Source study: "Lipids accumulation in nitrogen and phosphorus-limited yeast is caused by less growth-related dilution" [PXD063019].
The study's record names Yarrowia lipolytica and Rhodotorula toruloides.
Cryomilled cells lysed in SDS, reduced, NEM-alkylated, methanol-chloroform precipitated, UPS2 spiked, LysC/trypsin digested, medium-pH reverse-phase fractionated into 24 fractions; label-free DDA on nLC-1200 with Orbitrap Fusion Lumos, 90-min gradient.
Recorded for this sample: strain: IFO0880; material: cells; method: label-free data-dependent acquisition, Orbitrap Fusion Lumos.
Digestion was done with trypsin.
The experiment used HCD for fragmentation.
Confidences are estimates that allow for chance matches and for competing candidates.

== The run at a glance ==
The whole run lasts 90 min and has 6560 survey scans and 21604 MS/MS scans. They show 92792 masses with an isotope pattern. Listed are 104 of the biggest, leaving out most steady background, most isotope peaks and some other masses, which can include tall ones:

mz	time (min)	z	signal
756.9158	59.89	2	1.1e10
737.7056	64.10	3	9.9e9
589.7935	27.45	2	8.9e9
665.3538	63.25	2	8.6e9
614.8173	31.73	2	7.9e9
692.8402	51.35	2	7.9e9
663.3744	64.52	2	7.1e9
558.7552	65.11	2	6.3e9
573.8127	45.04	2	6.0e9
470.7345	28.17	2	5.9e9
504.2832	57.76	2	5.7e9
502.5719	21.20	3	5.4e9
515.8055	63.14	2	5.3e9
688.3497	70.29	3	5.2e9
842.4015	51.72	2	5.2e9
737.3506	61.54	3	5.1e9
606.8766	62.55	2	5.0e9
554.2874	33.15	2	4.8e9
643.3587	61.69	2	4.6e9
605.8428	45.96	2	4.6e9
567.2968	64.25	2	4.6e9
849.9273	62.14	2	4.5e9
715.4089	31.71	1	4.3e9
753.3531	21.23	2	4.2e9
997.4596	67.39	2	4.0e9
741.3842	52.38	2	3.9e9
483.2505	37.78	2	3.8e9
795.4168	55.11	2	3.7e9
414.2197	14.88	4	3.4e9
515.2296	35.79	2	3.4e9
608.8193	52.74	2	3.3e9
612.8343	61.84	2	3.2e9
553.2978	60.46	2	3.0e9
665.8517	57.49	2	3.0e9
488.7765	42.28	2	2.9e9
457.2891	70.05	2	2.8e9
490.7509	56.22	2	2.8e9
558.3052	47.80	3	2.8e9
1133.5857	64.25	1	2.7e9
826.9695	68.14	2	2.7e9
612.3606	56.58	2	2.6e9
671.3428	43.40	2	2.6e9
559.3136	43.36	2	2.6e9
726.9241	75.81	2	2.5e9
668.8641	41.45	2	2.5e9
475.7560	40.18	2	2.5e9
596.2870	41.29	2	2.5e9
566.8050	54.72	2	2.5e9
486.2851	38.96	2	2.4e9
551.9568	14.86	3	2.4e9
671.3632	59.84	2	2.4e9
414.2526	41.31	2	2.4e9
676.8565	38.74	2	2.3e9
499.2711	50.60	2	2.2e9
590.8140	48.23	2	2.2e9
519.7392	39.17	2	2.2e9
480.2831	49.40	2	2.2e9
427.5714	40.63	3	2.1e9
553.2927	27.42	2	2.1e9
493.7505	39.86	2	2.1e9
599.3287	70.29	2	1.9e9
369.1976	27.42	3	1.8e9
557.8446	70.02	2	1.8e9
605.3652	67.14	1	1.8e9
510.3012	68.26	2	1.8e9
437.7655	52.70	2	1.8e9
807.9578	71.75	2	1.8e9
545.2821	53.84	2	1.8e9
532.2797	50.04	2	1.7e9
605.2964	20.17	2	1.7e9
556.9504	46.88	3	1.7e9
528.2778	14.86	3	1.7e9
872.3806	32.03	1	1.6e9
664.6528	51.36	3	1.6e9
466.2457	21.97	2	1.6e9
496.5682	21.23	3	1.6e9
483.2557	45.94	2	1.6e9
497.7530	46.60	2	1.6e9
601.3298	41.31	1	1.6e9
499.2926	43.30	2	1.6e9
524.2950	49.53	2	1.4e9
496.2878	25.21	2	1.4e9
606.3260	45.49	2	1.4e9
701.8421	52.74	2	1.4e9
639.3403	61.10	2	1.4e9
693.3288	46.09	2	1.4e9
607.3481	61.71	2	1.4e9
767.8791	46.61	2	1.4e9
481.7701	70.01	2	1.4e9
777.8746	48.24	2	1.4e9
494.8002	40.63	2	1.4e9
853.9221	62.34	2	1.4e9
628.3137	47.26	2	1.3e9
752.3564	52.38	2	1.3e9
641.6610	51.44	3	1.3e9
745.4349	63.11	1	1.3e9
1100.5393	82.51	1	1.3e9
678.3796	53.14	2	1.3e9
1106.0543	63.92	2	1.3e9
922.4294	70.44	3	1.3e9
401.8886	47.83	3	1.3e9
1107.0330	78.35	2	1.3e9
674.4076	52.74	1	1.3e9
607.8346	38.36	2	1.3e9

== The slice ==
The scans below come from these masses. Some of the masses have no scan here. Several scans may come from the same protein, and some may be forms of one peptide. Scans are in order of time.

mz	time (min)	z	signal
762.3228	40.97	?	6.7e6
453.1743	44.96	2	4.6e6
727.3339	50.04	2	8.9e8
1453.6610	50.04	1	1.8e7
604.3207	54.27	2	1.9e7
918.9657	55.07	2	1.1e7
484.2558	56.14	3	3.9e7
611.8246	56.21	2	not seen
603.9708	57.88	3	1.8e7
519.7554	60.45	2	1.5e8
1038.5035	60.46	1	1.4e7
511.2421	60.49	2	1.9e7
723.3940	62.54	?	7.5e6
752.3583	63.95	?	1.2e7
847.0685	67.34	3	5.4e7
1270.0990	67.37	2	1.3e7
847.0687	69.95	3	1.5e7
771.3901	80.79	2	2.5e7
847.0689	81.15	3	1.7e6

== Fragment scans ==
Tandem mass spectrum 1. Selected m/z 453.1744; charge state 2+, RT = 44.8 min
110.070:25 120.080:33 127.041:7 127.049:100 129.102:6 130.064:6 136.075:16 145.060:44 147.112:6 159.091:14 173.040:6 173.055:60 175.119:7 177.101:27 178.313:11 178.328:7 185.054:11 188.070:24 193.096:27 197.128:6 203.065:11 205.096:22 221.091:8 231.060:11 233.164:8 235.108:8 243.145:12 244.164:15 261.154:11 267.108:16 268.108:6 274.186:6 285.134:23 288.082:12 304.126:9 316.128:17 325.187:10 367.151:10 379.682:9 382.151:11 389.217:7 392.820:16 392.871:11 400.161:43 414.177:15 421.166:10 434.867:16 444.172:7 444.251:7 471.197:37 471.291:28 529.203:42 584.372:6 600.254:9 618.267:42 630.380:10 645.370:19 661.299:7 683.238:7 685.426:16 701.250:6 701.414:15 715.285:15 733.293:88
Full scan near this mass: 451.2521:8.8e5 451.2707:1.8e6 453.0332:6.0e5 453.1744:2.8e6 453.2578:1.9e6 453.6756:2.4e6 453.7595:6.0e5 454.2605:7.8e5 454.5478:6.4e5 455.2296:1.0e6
Ions assigned:
205.096,y1
471.197,y3
618.267,y4
733.293,y5
367.151,y5 2+
173.055,b2
288.082,b3
701.250,b6
316.128,y2-H2O
600.254,y4-H2O
715.285,y5-H2O
683.238,b6-H2O
145.060,a2
444.172,precursor-H2O 2+
400.161,DFH internal
414.177,FHE internal
529.203,DFHE internal
110.070,immonium H
120.080,immonium F
159.091,immonium W
Putative peptide: GDDFHEW
Estimated probability: 80%
From: sphingolipid C(9)-methyltransferase (FGENESH: predicted gene_12.116, A0A0K3CNN6), if the peptide is right

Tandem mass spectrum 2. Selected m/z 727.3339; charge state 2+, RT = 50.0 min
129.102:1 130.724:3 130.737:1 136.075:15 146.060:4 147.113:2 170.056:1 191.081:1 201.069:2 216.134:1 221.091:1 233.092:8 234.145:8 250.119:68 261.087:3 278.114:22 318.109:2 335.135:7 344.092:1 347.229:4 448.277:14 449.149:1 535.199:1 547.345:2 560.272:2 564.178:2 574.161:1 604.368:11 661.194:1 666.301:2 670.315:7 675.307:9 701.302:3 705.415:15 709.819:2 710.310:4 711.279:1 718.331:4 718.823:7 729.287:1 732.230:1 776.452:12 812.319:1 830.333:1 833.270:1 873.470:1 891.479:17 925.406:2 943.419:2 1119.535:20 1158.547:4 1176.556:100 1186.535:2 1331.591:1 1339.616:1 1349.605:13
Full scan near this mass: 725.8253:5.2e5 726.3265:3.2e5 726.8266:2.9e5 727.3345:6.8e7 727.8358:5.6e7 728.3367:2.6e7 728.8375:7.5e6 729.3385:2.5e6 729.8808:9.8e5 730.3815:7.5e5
Ions assigned:
147.113,y1
234.145,y2
347.229,y3
448.277,y4
547.345,y5
604.368,y6
705.415,y7
776.452,y8
891.479,y9
1119.535,y10
560.272,y10 2+
1176.556,y11
1339.616,y12
670.315,y12 2+
278.114,b2
335.135,b3
129.102,y1-H2O
216.134,y2-H2O
873.470,y9-H2O
1158.547,y11-H2O
261.087,b2-NH3
318.109,b3-NH3
661.194,b5-NH3
732.230,b6-NH3
833.270,b7-NH3
250.119,a2
718.331,precursor-H2O 2+
718.823,precursor-NH3 2+
221.091,YG internal
344.092,C(nem)D internal
449.149,YGC(nem) internal
564.178,YGC(nem)D internal
136.075,immonium Y
Putative peptide: NYGC(nem)DATGVTLSK
Estimated probability: 99%
From: sphingolipid C(9)-methyltransferase (FGENESH: predicted gene_12.116, A0A0K3CNN6)

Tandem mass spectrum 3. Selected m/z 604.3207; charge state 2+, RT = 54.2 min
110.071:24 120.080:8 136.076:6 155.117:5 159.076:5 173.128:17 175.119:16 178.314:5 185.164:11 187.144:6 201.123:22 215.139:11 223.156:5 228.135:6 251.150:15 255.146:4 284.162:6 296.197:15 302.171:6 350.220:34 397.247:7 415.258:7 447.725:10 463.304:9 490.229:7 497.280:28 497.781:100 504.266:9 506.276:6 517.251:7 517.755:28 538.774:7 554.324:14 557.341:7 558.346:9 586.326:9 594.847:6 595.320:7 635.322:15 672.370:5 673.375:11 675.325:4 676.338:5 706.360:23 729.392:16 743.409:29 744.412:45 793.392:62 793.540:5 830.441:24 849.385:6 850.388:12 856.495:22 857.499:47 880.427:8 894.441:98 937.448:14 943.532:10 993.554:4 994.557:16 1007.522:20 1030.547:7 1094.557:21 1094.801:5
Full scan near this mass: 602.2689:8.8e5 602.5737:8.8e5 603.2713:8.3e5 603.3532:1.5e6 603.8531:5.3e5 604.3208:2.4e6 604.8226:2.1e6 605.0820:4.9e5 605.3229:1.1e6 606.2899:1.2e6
Ions assigned:
175.119,y1
506.276,y4
635.322,y5
706.360,y6
793.392,y7
894.441,y8
447.725,y8 2+
1007.522,y9
504.266,y9 2+
1094.557,y10
201.123,b2
415.258,b4
729.392,y7-CH4SO
830.441,y8-CH4SO
943.532,y9-CH4SO
538.774,y10-H2O 2+
296.197,b3-H2O
397.247,b4-H2O
173.128,a2
595.320,precursor-H2O 2+
284.162,SIT-H2O internal
302.171,SIT internal
Putative peptide: LSITSAEM(ox)LAR
Estimated probability: 99%
From: FGENESH: predicted gene_16.44 protein (FGENESH: predicted gene_16.44, A0A0K3CR26)

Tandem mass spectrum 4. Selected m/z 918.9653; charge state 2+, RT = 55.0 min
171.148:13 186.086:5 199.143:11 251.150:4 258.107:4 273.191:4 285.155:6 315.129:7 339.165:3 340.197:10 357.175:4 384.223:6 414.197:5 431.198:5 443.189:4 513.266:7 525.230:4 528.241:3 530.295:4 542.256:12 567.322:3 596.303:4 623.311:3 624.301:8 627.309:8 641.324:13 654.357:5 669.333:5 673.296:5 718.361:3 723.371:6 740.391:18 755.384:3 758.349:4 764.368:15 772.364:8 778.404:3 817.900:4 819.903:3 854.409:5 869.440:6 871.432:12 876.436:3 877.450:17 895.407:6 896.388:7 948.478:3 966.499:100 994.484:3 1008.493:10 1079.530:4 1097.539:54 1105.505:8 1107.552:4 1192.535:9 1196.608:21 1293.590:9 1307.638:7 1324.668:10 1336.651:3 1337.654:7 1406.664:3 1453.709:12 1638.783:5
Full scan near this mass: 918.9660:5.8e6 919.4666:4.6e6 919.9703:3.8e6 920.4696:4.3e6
Ions assigned:
340.197,y3
567.322,y5
654.357,y6
869.440,y8
966.499,y9
1097.539,y10
1196.608,y11
1324.668,y12
1453.709,y13
1638.783,y15
819.903,y15 2+
199.143,b2
384.223,b4
513.266,b5
641.324,b6
740.391,b7
871.432,b8
817.900,b15 2+
1079.530,y10-H2O
1307.638,y12-NH3
623.311,b6-H2O
624.301,b6-NH3
723.371,b7-NH3
854.409,b8-NH3
171.148,a2
186.086,GQ internal
251.150,HI internal
258.107,QE internal
285.155,VGQ internal
315.129,GQE internal
339.165,EQV-H2O internal
357.175,EQV internal
414.197,VGQE internal
443.189,GQEQ internal
528.241,PNTSQ internal
627.309,PNTSQV internal
Putative peptide: VVGQEQVMPNTSQVHIA
Estimated probability: 99%
From: RHTO0S19e03180g1_1 (RHTO0S_19e03180g, A0A061BNR7)

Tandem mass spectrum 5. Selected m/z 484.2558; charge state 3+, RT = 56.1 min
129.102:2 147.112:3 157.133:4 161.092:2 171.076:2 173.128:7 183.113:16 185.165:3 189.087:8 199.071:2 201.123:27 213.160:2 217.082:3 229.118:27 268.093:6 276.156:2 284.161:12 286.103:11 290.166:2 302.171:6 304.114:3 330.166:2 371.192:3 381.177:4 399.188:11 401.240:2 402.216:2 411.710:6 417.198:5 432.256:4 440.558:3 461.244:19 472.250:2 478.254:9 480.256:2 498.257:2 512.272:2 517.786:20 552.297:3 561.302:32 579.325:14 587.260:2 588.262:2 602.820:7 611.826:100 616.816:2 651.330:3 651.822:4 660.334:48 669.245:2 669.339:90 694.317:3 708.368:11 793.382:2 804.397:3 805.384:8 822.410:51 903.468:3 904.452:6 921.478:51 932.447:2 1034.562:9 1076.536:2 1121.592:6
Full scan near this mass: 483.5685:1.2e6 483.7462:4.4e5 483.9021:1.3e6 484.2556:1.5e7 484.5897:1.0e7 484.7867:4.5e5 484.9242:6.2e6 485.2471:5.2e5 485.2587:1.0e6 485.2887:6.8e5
Ions assigned:
147.112,y1
276.156,y2
432.256,y3
579.325,y4
290.166,y4 2+
708.368,y5
822.410,y6
411.710,y6 2+
921.478,y7
461.244,y7 2+
1034.562,y8
517.786,y8 2+
1121.592,y9
561.302,y9 2+
611.826,y10 2+
669.339,y11 2+
229.118,b2
330.166,b3
417.198,b4
129.102,y1-H2O
804.397,y6-H2O
805.384,y6-NH3
903.468,y7-H2O
904.452,y7-NH3
552.297,y9-H2O 2+
602.820,y10-H2O 2+
660.334,y11-H2O 2+
399.188,b4-H2O
512.272,b5-H2O
201.123,a2
302.171,a3
478.254,precursor-H2O 3+
161.092,TS-CO internal
171.076,TS-H2O internal
185.165,IV-CO internal
189.087,TS internal
199.071,DT-H2O internal
213.160,IV internal
217.082,DT internal
286.103,DTS-H2O internal
304.114,DTS internal
401.240,TSIV internal
Putative peptide: LDTSIVNEFREK
Estimated probability: 99%
From: FGENESH: predicted gene_16.44 protein (FGENESH: predicted gene_16.44, A0A0K3CR26)

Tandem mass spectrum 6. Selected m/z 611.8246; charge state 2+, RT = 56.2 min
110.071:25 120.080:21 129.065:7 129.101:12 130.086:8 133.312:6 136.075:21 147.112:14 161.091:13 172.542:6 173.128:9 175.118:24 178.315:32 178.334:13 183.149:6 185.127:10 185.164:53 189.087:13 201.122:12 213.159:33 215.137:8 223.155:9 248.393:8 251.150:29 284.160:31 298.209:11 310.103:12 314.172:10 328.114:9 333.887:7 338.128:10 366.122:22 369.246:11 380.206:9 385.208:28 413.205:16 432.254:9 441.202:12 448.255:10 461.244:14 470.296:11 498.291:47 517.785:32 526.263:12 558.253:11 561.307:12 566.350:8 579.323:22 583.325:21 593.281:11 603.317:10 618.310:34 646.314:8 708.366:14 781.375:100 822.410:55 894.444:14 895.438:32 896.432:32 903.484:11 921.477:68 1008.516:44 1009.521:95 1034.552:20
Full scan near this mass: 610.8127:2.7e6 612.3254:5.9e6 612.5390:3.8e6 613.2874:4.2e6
Relative to scan 5, the neutral mass is about 228.11 Da lighter. Recurring here: scan 5's y4, y5, y6, y7, y7 2+, y8, y8 2+ and y9 2+. Shifted by that mass: that scan's b4 to 189.087 (b2 here).
Ions assigned:
147.112,y1
432.254,y3
579.323,y4
708.366,y5
822.410,y6
921.477,y7
461.244,y7 2+
1034.552,y8
517.785,y8 2+
561.307,y9 2+
189.087,b2
129.101,y1-H2O
130.086,y1-NH3
284.160,b3-H2O
161.091,a2
603.317,precursor-NH3 2+
120.080,immonium F
Putative peptide: TSIVNEFREK
Estimated probability: 99%
From: FGENESH: predicted gene_16.44 protein (FGENESH: predicted gene_16.44, A0A0K3CR26)

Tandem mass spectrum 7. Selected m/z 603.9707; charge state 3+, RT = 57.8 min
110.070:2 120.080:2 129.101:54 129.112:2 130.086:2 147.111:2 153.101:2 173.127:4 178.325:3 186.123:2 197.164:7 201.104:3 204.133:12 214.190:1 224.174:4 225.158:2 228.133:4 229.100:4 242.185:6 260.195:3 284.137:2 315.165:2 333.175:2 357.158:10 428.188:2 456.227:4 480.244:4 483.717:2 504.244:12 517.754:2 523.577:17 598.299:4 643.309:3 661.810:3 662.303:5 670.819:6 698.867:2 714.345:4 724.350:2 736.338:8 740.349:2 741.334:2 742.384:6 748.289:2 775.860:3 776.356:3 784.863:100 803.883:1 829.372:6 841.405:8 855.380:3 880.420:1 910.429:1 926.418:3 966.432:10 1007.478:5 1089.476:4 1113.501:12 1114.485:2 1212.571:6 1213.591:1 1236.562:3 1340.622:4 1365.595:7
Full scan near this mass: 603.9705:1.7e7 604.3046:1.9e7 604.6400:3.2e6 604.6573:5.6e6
Ions assigned:
147.111,y1
204.133,y2
333.175,y3
480.244,y4
643.309,y5
714.345,y6
829.372,y7
966.432,y8
483.717,y8 2+
1113.501,y9
1212.571,y10
1340.622,y11
670.819,y11 2+
736.338,y12 2+
784.863,y13 2+
523.577,y13 3+
841.405,y14 2+
242.185,b2
803.883,b13 2+
129.101,y1-H2O
130.086,y1-NH3
186.123,y2-H2O
315.165,y3-H2O
661.810,y11-H2O 2+
662.303,y11-NH3 2+
775.860,y13-H2O 2+
776.356,y13-NH3 2+
224.174,b2-H2O
225.158,b2-NH3
214.190,a2
598.299,precursor-NH3 3+
201.104,PM-CO internal
228.133,QV internal
229.100,PM internal
357.158,PMQ internal
456.227,PMQV internal
740.349,PMQVFH internal
110.070,immonium H
120.080,immonium F
Putative peptide: KIPMQVFHDAYFEGK
Estimated probability: 99%
From: sphingolipid C(9)-methyltransferase (FGENESH: predicted gene_12.116, A0A0K3CNN6)

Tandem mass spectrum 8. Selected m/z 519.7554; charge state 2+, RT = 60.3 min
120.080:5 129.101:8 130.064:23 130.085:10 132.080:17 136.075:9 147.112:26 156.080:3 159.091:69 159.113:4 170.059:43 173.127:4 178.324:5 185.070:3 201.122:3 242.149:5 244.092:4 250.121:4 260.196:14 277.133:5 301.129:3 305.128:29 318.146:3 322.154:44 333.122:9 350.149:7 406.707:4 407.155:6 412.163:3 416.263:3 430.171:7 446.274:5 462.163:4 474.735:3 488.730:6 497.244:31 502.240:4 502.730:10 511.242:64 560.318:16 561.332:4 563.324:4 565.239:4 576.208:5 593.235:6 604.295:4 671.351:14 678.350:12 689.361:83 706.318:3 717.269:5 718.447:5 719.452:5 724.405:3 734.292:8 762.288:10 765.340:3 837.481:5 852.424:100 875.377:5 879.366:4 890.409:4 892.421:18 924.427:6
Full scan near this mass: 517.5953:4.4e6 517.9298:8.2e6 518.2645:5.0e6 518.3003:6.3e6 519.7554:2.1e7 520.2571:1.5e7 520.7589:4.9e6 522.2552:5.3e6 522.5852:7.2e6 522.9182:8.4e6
Ions assigned:
147.112,y1
260.196,y2
446.274,y3
560.318,y4
689.361,y5
852.424,y6
350.149,b2
593.235,b4
129.101,y1-H2O
130.085,y1-NH3
671.351,y5-H2O
576.208,b4-NH3
762.288,b5-NH3
875.377,b6-NH3
322.154,a2
565.239,a4
511.242,precursor-NH3 2+
244.092,EN internal
301.129,NW internal
407.155,YEN internal
412.163,ENW-H2O internal
430.171,ENW internal
136.075,immonium Y
159.091,immonium W
Putative peptide: WYENWIK
Estimated probability: 99%
From: sphingolipid C(9)-methyltransferase (FGENESH: predicted gene_12.116, A0A0K3CNN6)

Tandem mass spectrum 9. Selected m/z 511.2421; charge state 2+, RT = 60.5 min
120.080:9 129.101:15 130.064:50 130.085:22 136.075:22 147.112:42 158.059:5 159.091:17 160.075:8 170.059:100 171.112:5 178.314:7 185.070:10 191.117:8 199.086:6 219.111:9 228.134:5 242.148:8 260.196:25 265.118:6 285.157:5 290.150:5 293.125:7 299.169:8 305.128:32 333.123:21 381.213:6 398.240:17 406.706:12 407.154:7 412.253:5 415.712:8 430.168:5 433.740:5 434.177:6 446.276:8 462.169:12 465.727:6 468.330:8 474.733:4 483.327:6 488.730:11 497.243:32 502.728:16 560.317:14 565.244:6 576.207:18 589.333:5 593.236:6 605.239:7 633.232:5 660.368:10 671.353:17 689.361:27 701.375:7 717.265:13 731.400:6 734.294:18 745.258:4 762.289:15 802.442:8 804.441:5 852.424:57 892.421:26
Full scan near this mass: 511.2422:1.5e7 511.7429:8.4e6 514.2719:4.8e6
Ions assigned: none made
Putative peptide: no confident match

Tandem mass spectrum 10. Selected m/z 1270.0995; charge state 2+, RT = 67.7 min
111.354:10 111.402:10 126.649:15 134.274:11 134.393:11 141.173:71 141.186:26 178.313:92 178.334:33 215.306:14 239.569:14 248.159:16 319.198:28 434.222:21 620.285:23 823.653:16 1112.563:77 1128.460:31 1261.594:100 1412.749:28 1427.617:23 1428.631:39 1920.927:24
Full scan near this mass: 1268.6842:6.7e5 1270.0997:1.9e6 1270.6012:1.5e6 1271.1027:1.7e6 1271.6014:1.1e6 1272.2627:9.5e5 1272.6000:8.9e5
Ions assigned:
248.159,y2
319.198,y3
434.222,y4
620.285,y6
1128.460,y10
1427.617,y12
1112.563,b10
1428.631,y12 isotope
Putative peptide: LRQLASQAEDWLYSEEGEDATK
Estimated probability: 90%
From: FGENESH: predicted gene_16.44 protein (FGENESH: predicted gene_16.44, A0A0K3CR26)

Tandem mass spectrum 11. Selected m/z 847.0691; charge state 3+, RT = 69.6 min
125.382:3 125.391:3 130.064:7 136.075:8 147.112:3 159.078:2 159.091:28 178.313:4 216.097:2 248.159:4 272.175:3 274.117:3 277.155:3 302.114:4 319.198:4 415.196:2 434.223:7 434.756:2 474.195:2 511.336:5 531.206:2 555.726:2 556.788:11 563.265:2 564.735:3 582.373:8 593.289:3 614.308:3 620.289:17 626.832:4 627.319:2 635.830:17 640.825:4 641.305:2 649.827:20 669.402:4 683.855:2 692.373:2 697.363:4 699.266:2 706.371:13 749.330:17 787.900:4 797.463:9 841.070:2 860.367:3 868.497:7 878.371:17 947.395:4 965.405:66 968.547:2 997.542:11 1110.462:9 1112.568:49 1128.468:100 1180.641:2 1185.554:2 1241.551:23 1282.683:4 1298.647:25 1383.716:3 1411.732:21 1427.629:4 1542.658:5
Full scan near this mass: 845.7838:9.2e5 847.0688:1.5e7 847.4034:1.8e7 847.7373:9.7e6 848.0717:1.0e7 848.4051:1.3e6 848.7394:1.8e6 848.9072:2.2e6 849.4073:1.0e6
The same neutral mass as scan 10, at another charge, but 2 min later. Shared peaks include scan 10's b10, y2, y3, y4, y6, y10 and y12.
Ions assigned:
147.112,y1
248.159,y2
319.198,y3
434.223,y4
563.265,y5
620.289,y6
749.330,y7
878.371,y8
965.405,y9
1128.468,y10
564.735,y10 2+
1241.551,y11
1427.629,y12
1542.658,y13
511.336,b4
582.373,b5
669.402,b6
797.463,b7
868.497,b8
434.756,b8 2+
997.542,b9
1112.568,b10
556.788,b10 2+
1298.647,b11
649.827,b11 2+
1411.732,b12
706.371,b12 2+
787.900,b13 2+
860.367,y8-H2O
947.395,y9-H2O
1110.462,y10-H2O
555.726,y10-H2O 2+
640.825,b11-H2O 2+
697.363,b12-H2O 2+
841.070,precursor-H2O 3+
159.078,AS internal
216.097,SQ internal
274.117,DW-CO internal
277.155,LY internal
302.114,DW internal
415.196,DWL internal
136.075,immonium Y
159.091,immonium W
Putative peptide: LRQLASQAEDWLYSEEGEDATK
Estimated probability: 99%
From: FGENESH: predicted gene_16.44 protein (FGENESH: predicted gene_16.44, A0A0K3CR26)

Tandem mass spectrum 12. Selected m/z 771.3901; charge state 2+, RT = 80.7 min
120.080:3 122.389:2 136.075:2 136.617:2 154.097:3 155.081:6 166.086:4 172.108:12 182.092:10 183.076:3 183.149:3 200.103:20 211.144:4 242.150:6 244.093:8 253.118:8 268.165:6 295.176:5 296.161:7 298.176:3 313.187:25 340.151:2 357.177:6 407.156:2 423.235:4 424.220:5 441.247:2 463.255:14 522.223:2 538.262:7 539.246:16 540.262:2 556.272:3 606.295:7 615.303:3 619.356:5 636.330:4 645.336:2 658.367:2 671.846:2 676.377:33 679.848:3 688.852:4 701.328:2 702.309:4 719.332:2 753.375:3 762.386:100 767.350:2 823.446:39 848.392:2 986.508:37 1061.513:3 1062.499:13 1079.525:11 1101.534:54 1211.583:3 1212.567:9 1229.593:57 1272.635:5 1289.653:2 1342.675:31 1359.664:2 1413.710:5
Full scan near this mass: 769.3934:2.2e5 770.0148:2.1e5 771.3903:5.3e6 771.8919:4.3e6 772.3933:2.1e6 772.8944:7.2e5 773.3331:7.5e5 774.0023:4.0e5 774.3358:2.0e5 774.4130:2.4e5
Ions assigned:
166.086,y1
253.118,y2
463.255,y4
619.356,y5
676.377,y6
823.446,y7
986.508,y8
1101.534,y9
1229.593,y10
615.303,y10 2+
1342.675,y11
671.846,y11 2+
1413.710,y12
200.103,b2
313.187,b3
441.247,b4
556.272,b5
719.332,b6
1079.525,b9
540.262,b9 2+
1289.653,b11
645.336,b11 2+
688.852,b12 2+
658.367,y6-H2O
1211.583,y10-H2O
1212.567,y10-NH3
606.295,y10-H2O 2+
182.092,b2-H2O
183.076,b2-NH3
295.176,b3-H2O
296.161,b3-NH3
423.235,b4-H2O
424.220,b4-NH3
538.262,b5-H2O
539.246,b5-NH3
701.328,b6-H2O
702.309,b6-NH3
848.392,b7-H2O
1061.513,b9-H2O
1062.499,b9-NH3
1272.635,b11-NH3
636.330,b11-H2O 2+
1359.664,b12-NH3
679.848,b12-H2O 2+
172.108,a2
762.386,precursor-H2O 2+
183.149,PL-CO internal
211.144,PL internal
242.150,IQ internal
244.093,QD internal
298.176,PLS internal
357.177,IQD internal
407.156,QDY internal
120.080,immonium F
136.075,immonium Y
Putative peptide: QAIQDYFGRPLSF
Estimated probability: 99%
From: FGENESH: predicted gene_16.44 protein (FGENESH: predicted gene_16.44, A0A0K3CR26)

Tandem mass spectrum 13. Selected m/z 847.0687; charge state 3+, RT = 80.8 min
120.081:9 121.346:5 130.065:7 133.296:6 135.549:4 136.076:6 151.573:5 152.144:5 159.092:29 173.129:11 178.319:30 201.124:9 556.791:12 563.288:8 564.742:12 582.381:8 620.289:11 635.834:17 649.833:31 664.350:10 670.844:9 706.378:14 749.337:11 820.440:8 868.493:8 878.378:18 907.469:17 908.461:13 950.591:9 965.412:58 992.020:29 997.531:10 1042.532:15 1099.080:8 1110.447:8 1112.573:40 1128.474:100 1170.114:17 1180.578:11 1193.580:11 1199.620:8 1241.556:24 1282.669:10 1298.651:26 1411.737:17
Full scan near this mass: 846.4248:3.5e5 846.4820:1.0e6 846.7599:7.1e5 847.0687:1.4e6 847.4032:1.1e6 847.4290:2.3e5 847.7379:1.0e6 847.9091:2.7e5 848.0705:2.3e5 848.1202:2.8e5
The same neutral mass as scan 10, in a different charge state, but 13 min later. The peaks in common include that scan's b10, y6 and y10.
Ions assigned:
620.289,y6
749.337,y7
878.378,y8
965.412,y9
1128.474,y10
564.742,y10 2+
1241.556,y11
582.381,b5
868.493,b8
1112.573,b10
556.791,b10 2+
1298.651,b11
649.833,b11 2+
1411.737,b12
706.378,b12 2+
1110.447,y10-H2O
136.076,immonium Y
159.092,immonium W
Putative peptide: LRQLASQAEDWLYSEEGEDATK
Estimated probability: 90%
From: FGENESH: predicted gene_16.44 protein (FGENESH: predicted gene_16.44, A0A0K3CR26)

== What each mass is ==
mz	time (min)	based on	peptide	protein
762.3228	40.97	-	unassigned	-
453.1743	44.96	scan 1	GDDFHEW (uncertain)	sphingolipid C(9)-methyltransferase (A0A0K3CNN6), if the peptide is right
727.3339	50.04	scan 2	NYGC(nem)DATGVTLSK	sphingolipid C(9)-methyltransferase (A0A0K3CNN6)
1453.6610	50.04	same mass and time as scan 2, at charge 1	NYGC(nem)DATGVTLSK	sphingolipid C(9)-methyltransferase (A0A0K3CNN6)
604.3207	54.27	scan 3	LSITSAEM(ox)LAR	FGENESH: predicted gene_16.44 protein (A0A0K3CR26)
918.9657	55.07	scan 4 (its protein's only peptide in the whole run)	VVGQEQVMPNTSQVHIA	RHTO0S19e03180g1_1 (A0A061BNR7) (rests on one peptide)
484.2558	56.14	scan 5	LDTSIVNEFREK	FGENESH: predicted gene_16.44 protein (A0A0K3CR26)
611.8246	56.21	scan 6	TSIVNEFREK	FGENESH: predicted gene_16.44 protein (A0A0K3CR26)
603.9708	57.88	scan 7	KIPMQVFHDAYFEGK	sphingolipid C(9)-methyltransferase (A0A0K3CNN6)
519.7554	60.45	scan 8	WYENWIK	sphingolipid C(9)-methyltransferase (A0A0K3CNN6)
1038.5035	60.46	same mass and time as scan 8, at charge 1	WYENWIK	sphingolipid C(9)-methyltransferase (A0A0K3CNN6)
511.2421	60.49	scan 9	unassigned	-
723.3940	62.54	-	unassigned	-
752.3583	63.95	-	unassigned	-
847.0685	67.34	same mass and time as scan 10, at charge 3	LRQLASQAEDWLYSEEGEDATK	FGENESH: predicted gene_16.44 protein (A0A0K3CR26)
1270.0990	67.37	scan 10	LRQLASQAEDWLYSEEGEDATK	FGENESH: predicted gene_16.44 protein (A0A0K3CR26)
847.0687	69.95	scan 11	LRQLASQAEDWLYSEEGEDATK	FGENESH: predicted gene_16.44 protein (A0A0K3CR26)
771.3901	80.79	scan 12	QAIQDYFGRPLSF	FGENESH: predicted gene_16.44 protein (A0A0K3CR26)
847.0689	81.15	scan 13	LRQLASQAEDWLYSEEGEDATK	FGENESH: predicted gene_16.44 protein (A0A0K3CR26)

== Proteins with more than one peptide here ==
- Scans 2, 7 and 8: 3 peptides of sphingolipid C(9)-methyltransferase (FGENESH: predicted gene_12.116, A0A0K3CNN6). These scans cover residues 119-133, 258-270 and 407-413 of its 484 residues. Scan 1 may belong here too.
- Scans 3, 5, 6, 10, 11, 12 and 13: 5 peptides of FGENESH: predicted gene_16.44 protein (FGENESH: predicted gene_16.44, A0A0K3CR26). These scans cover residues 351-363, 556-567, 615-636 and 724-734 of its 793 residues.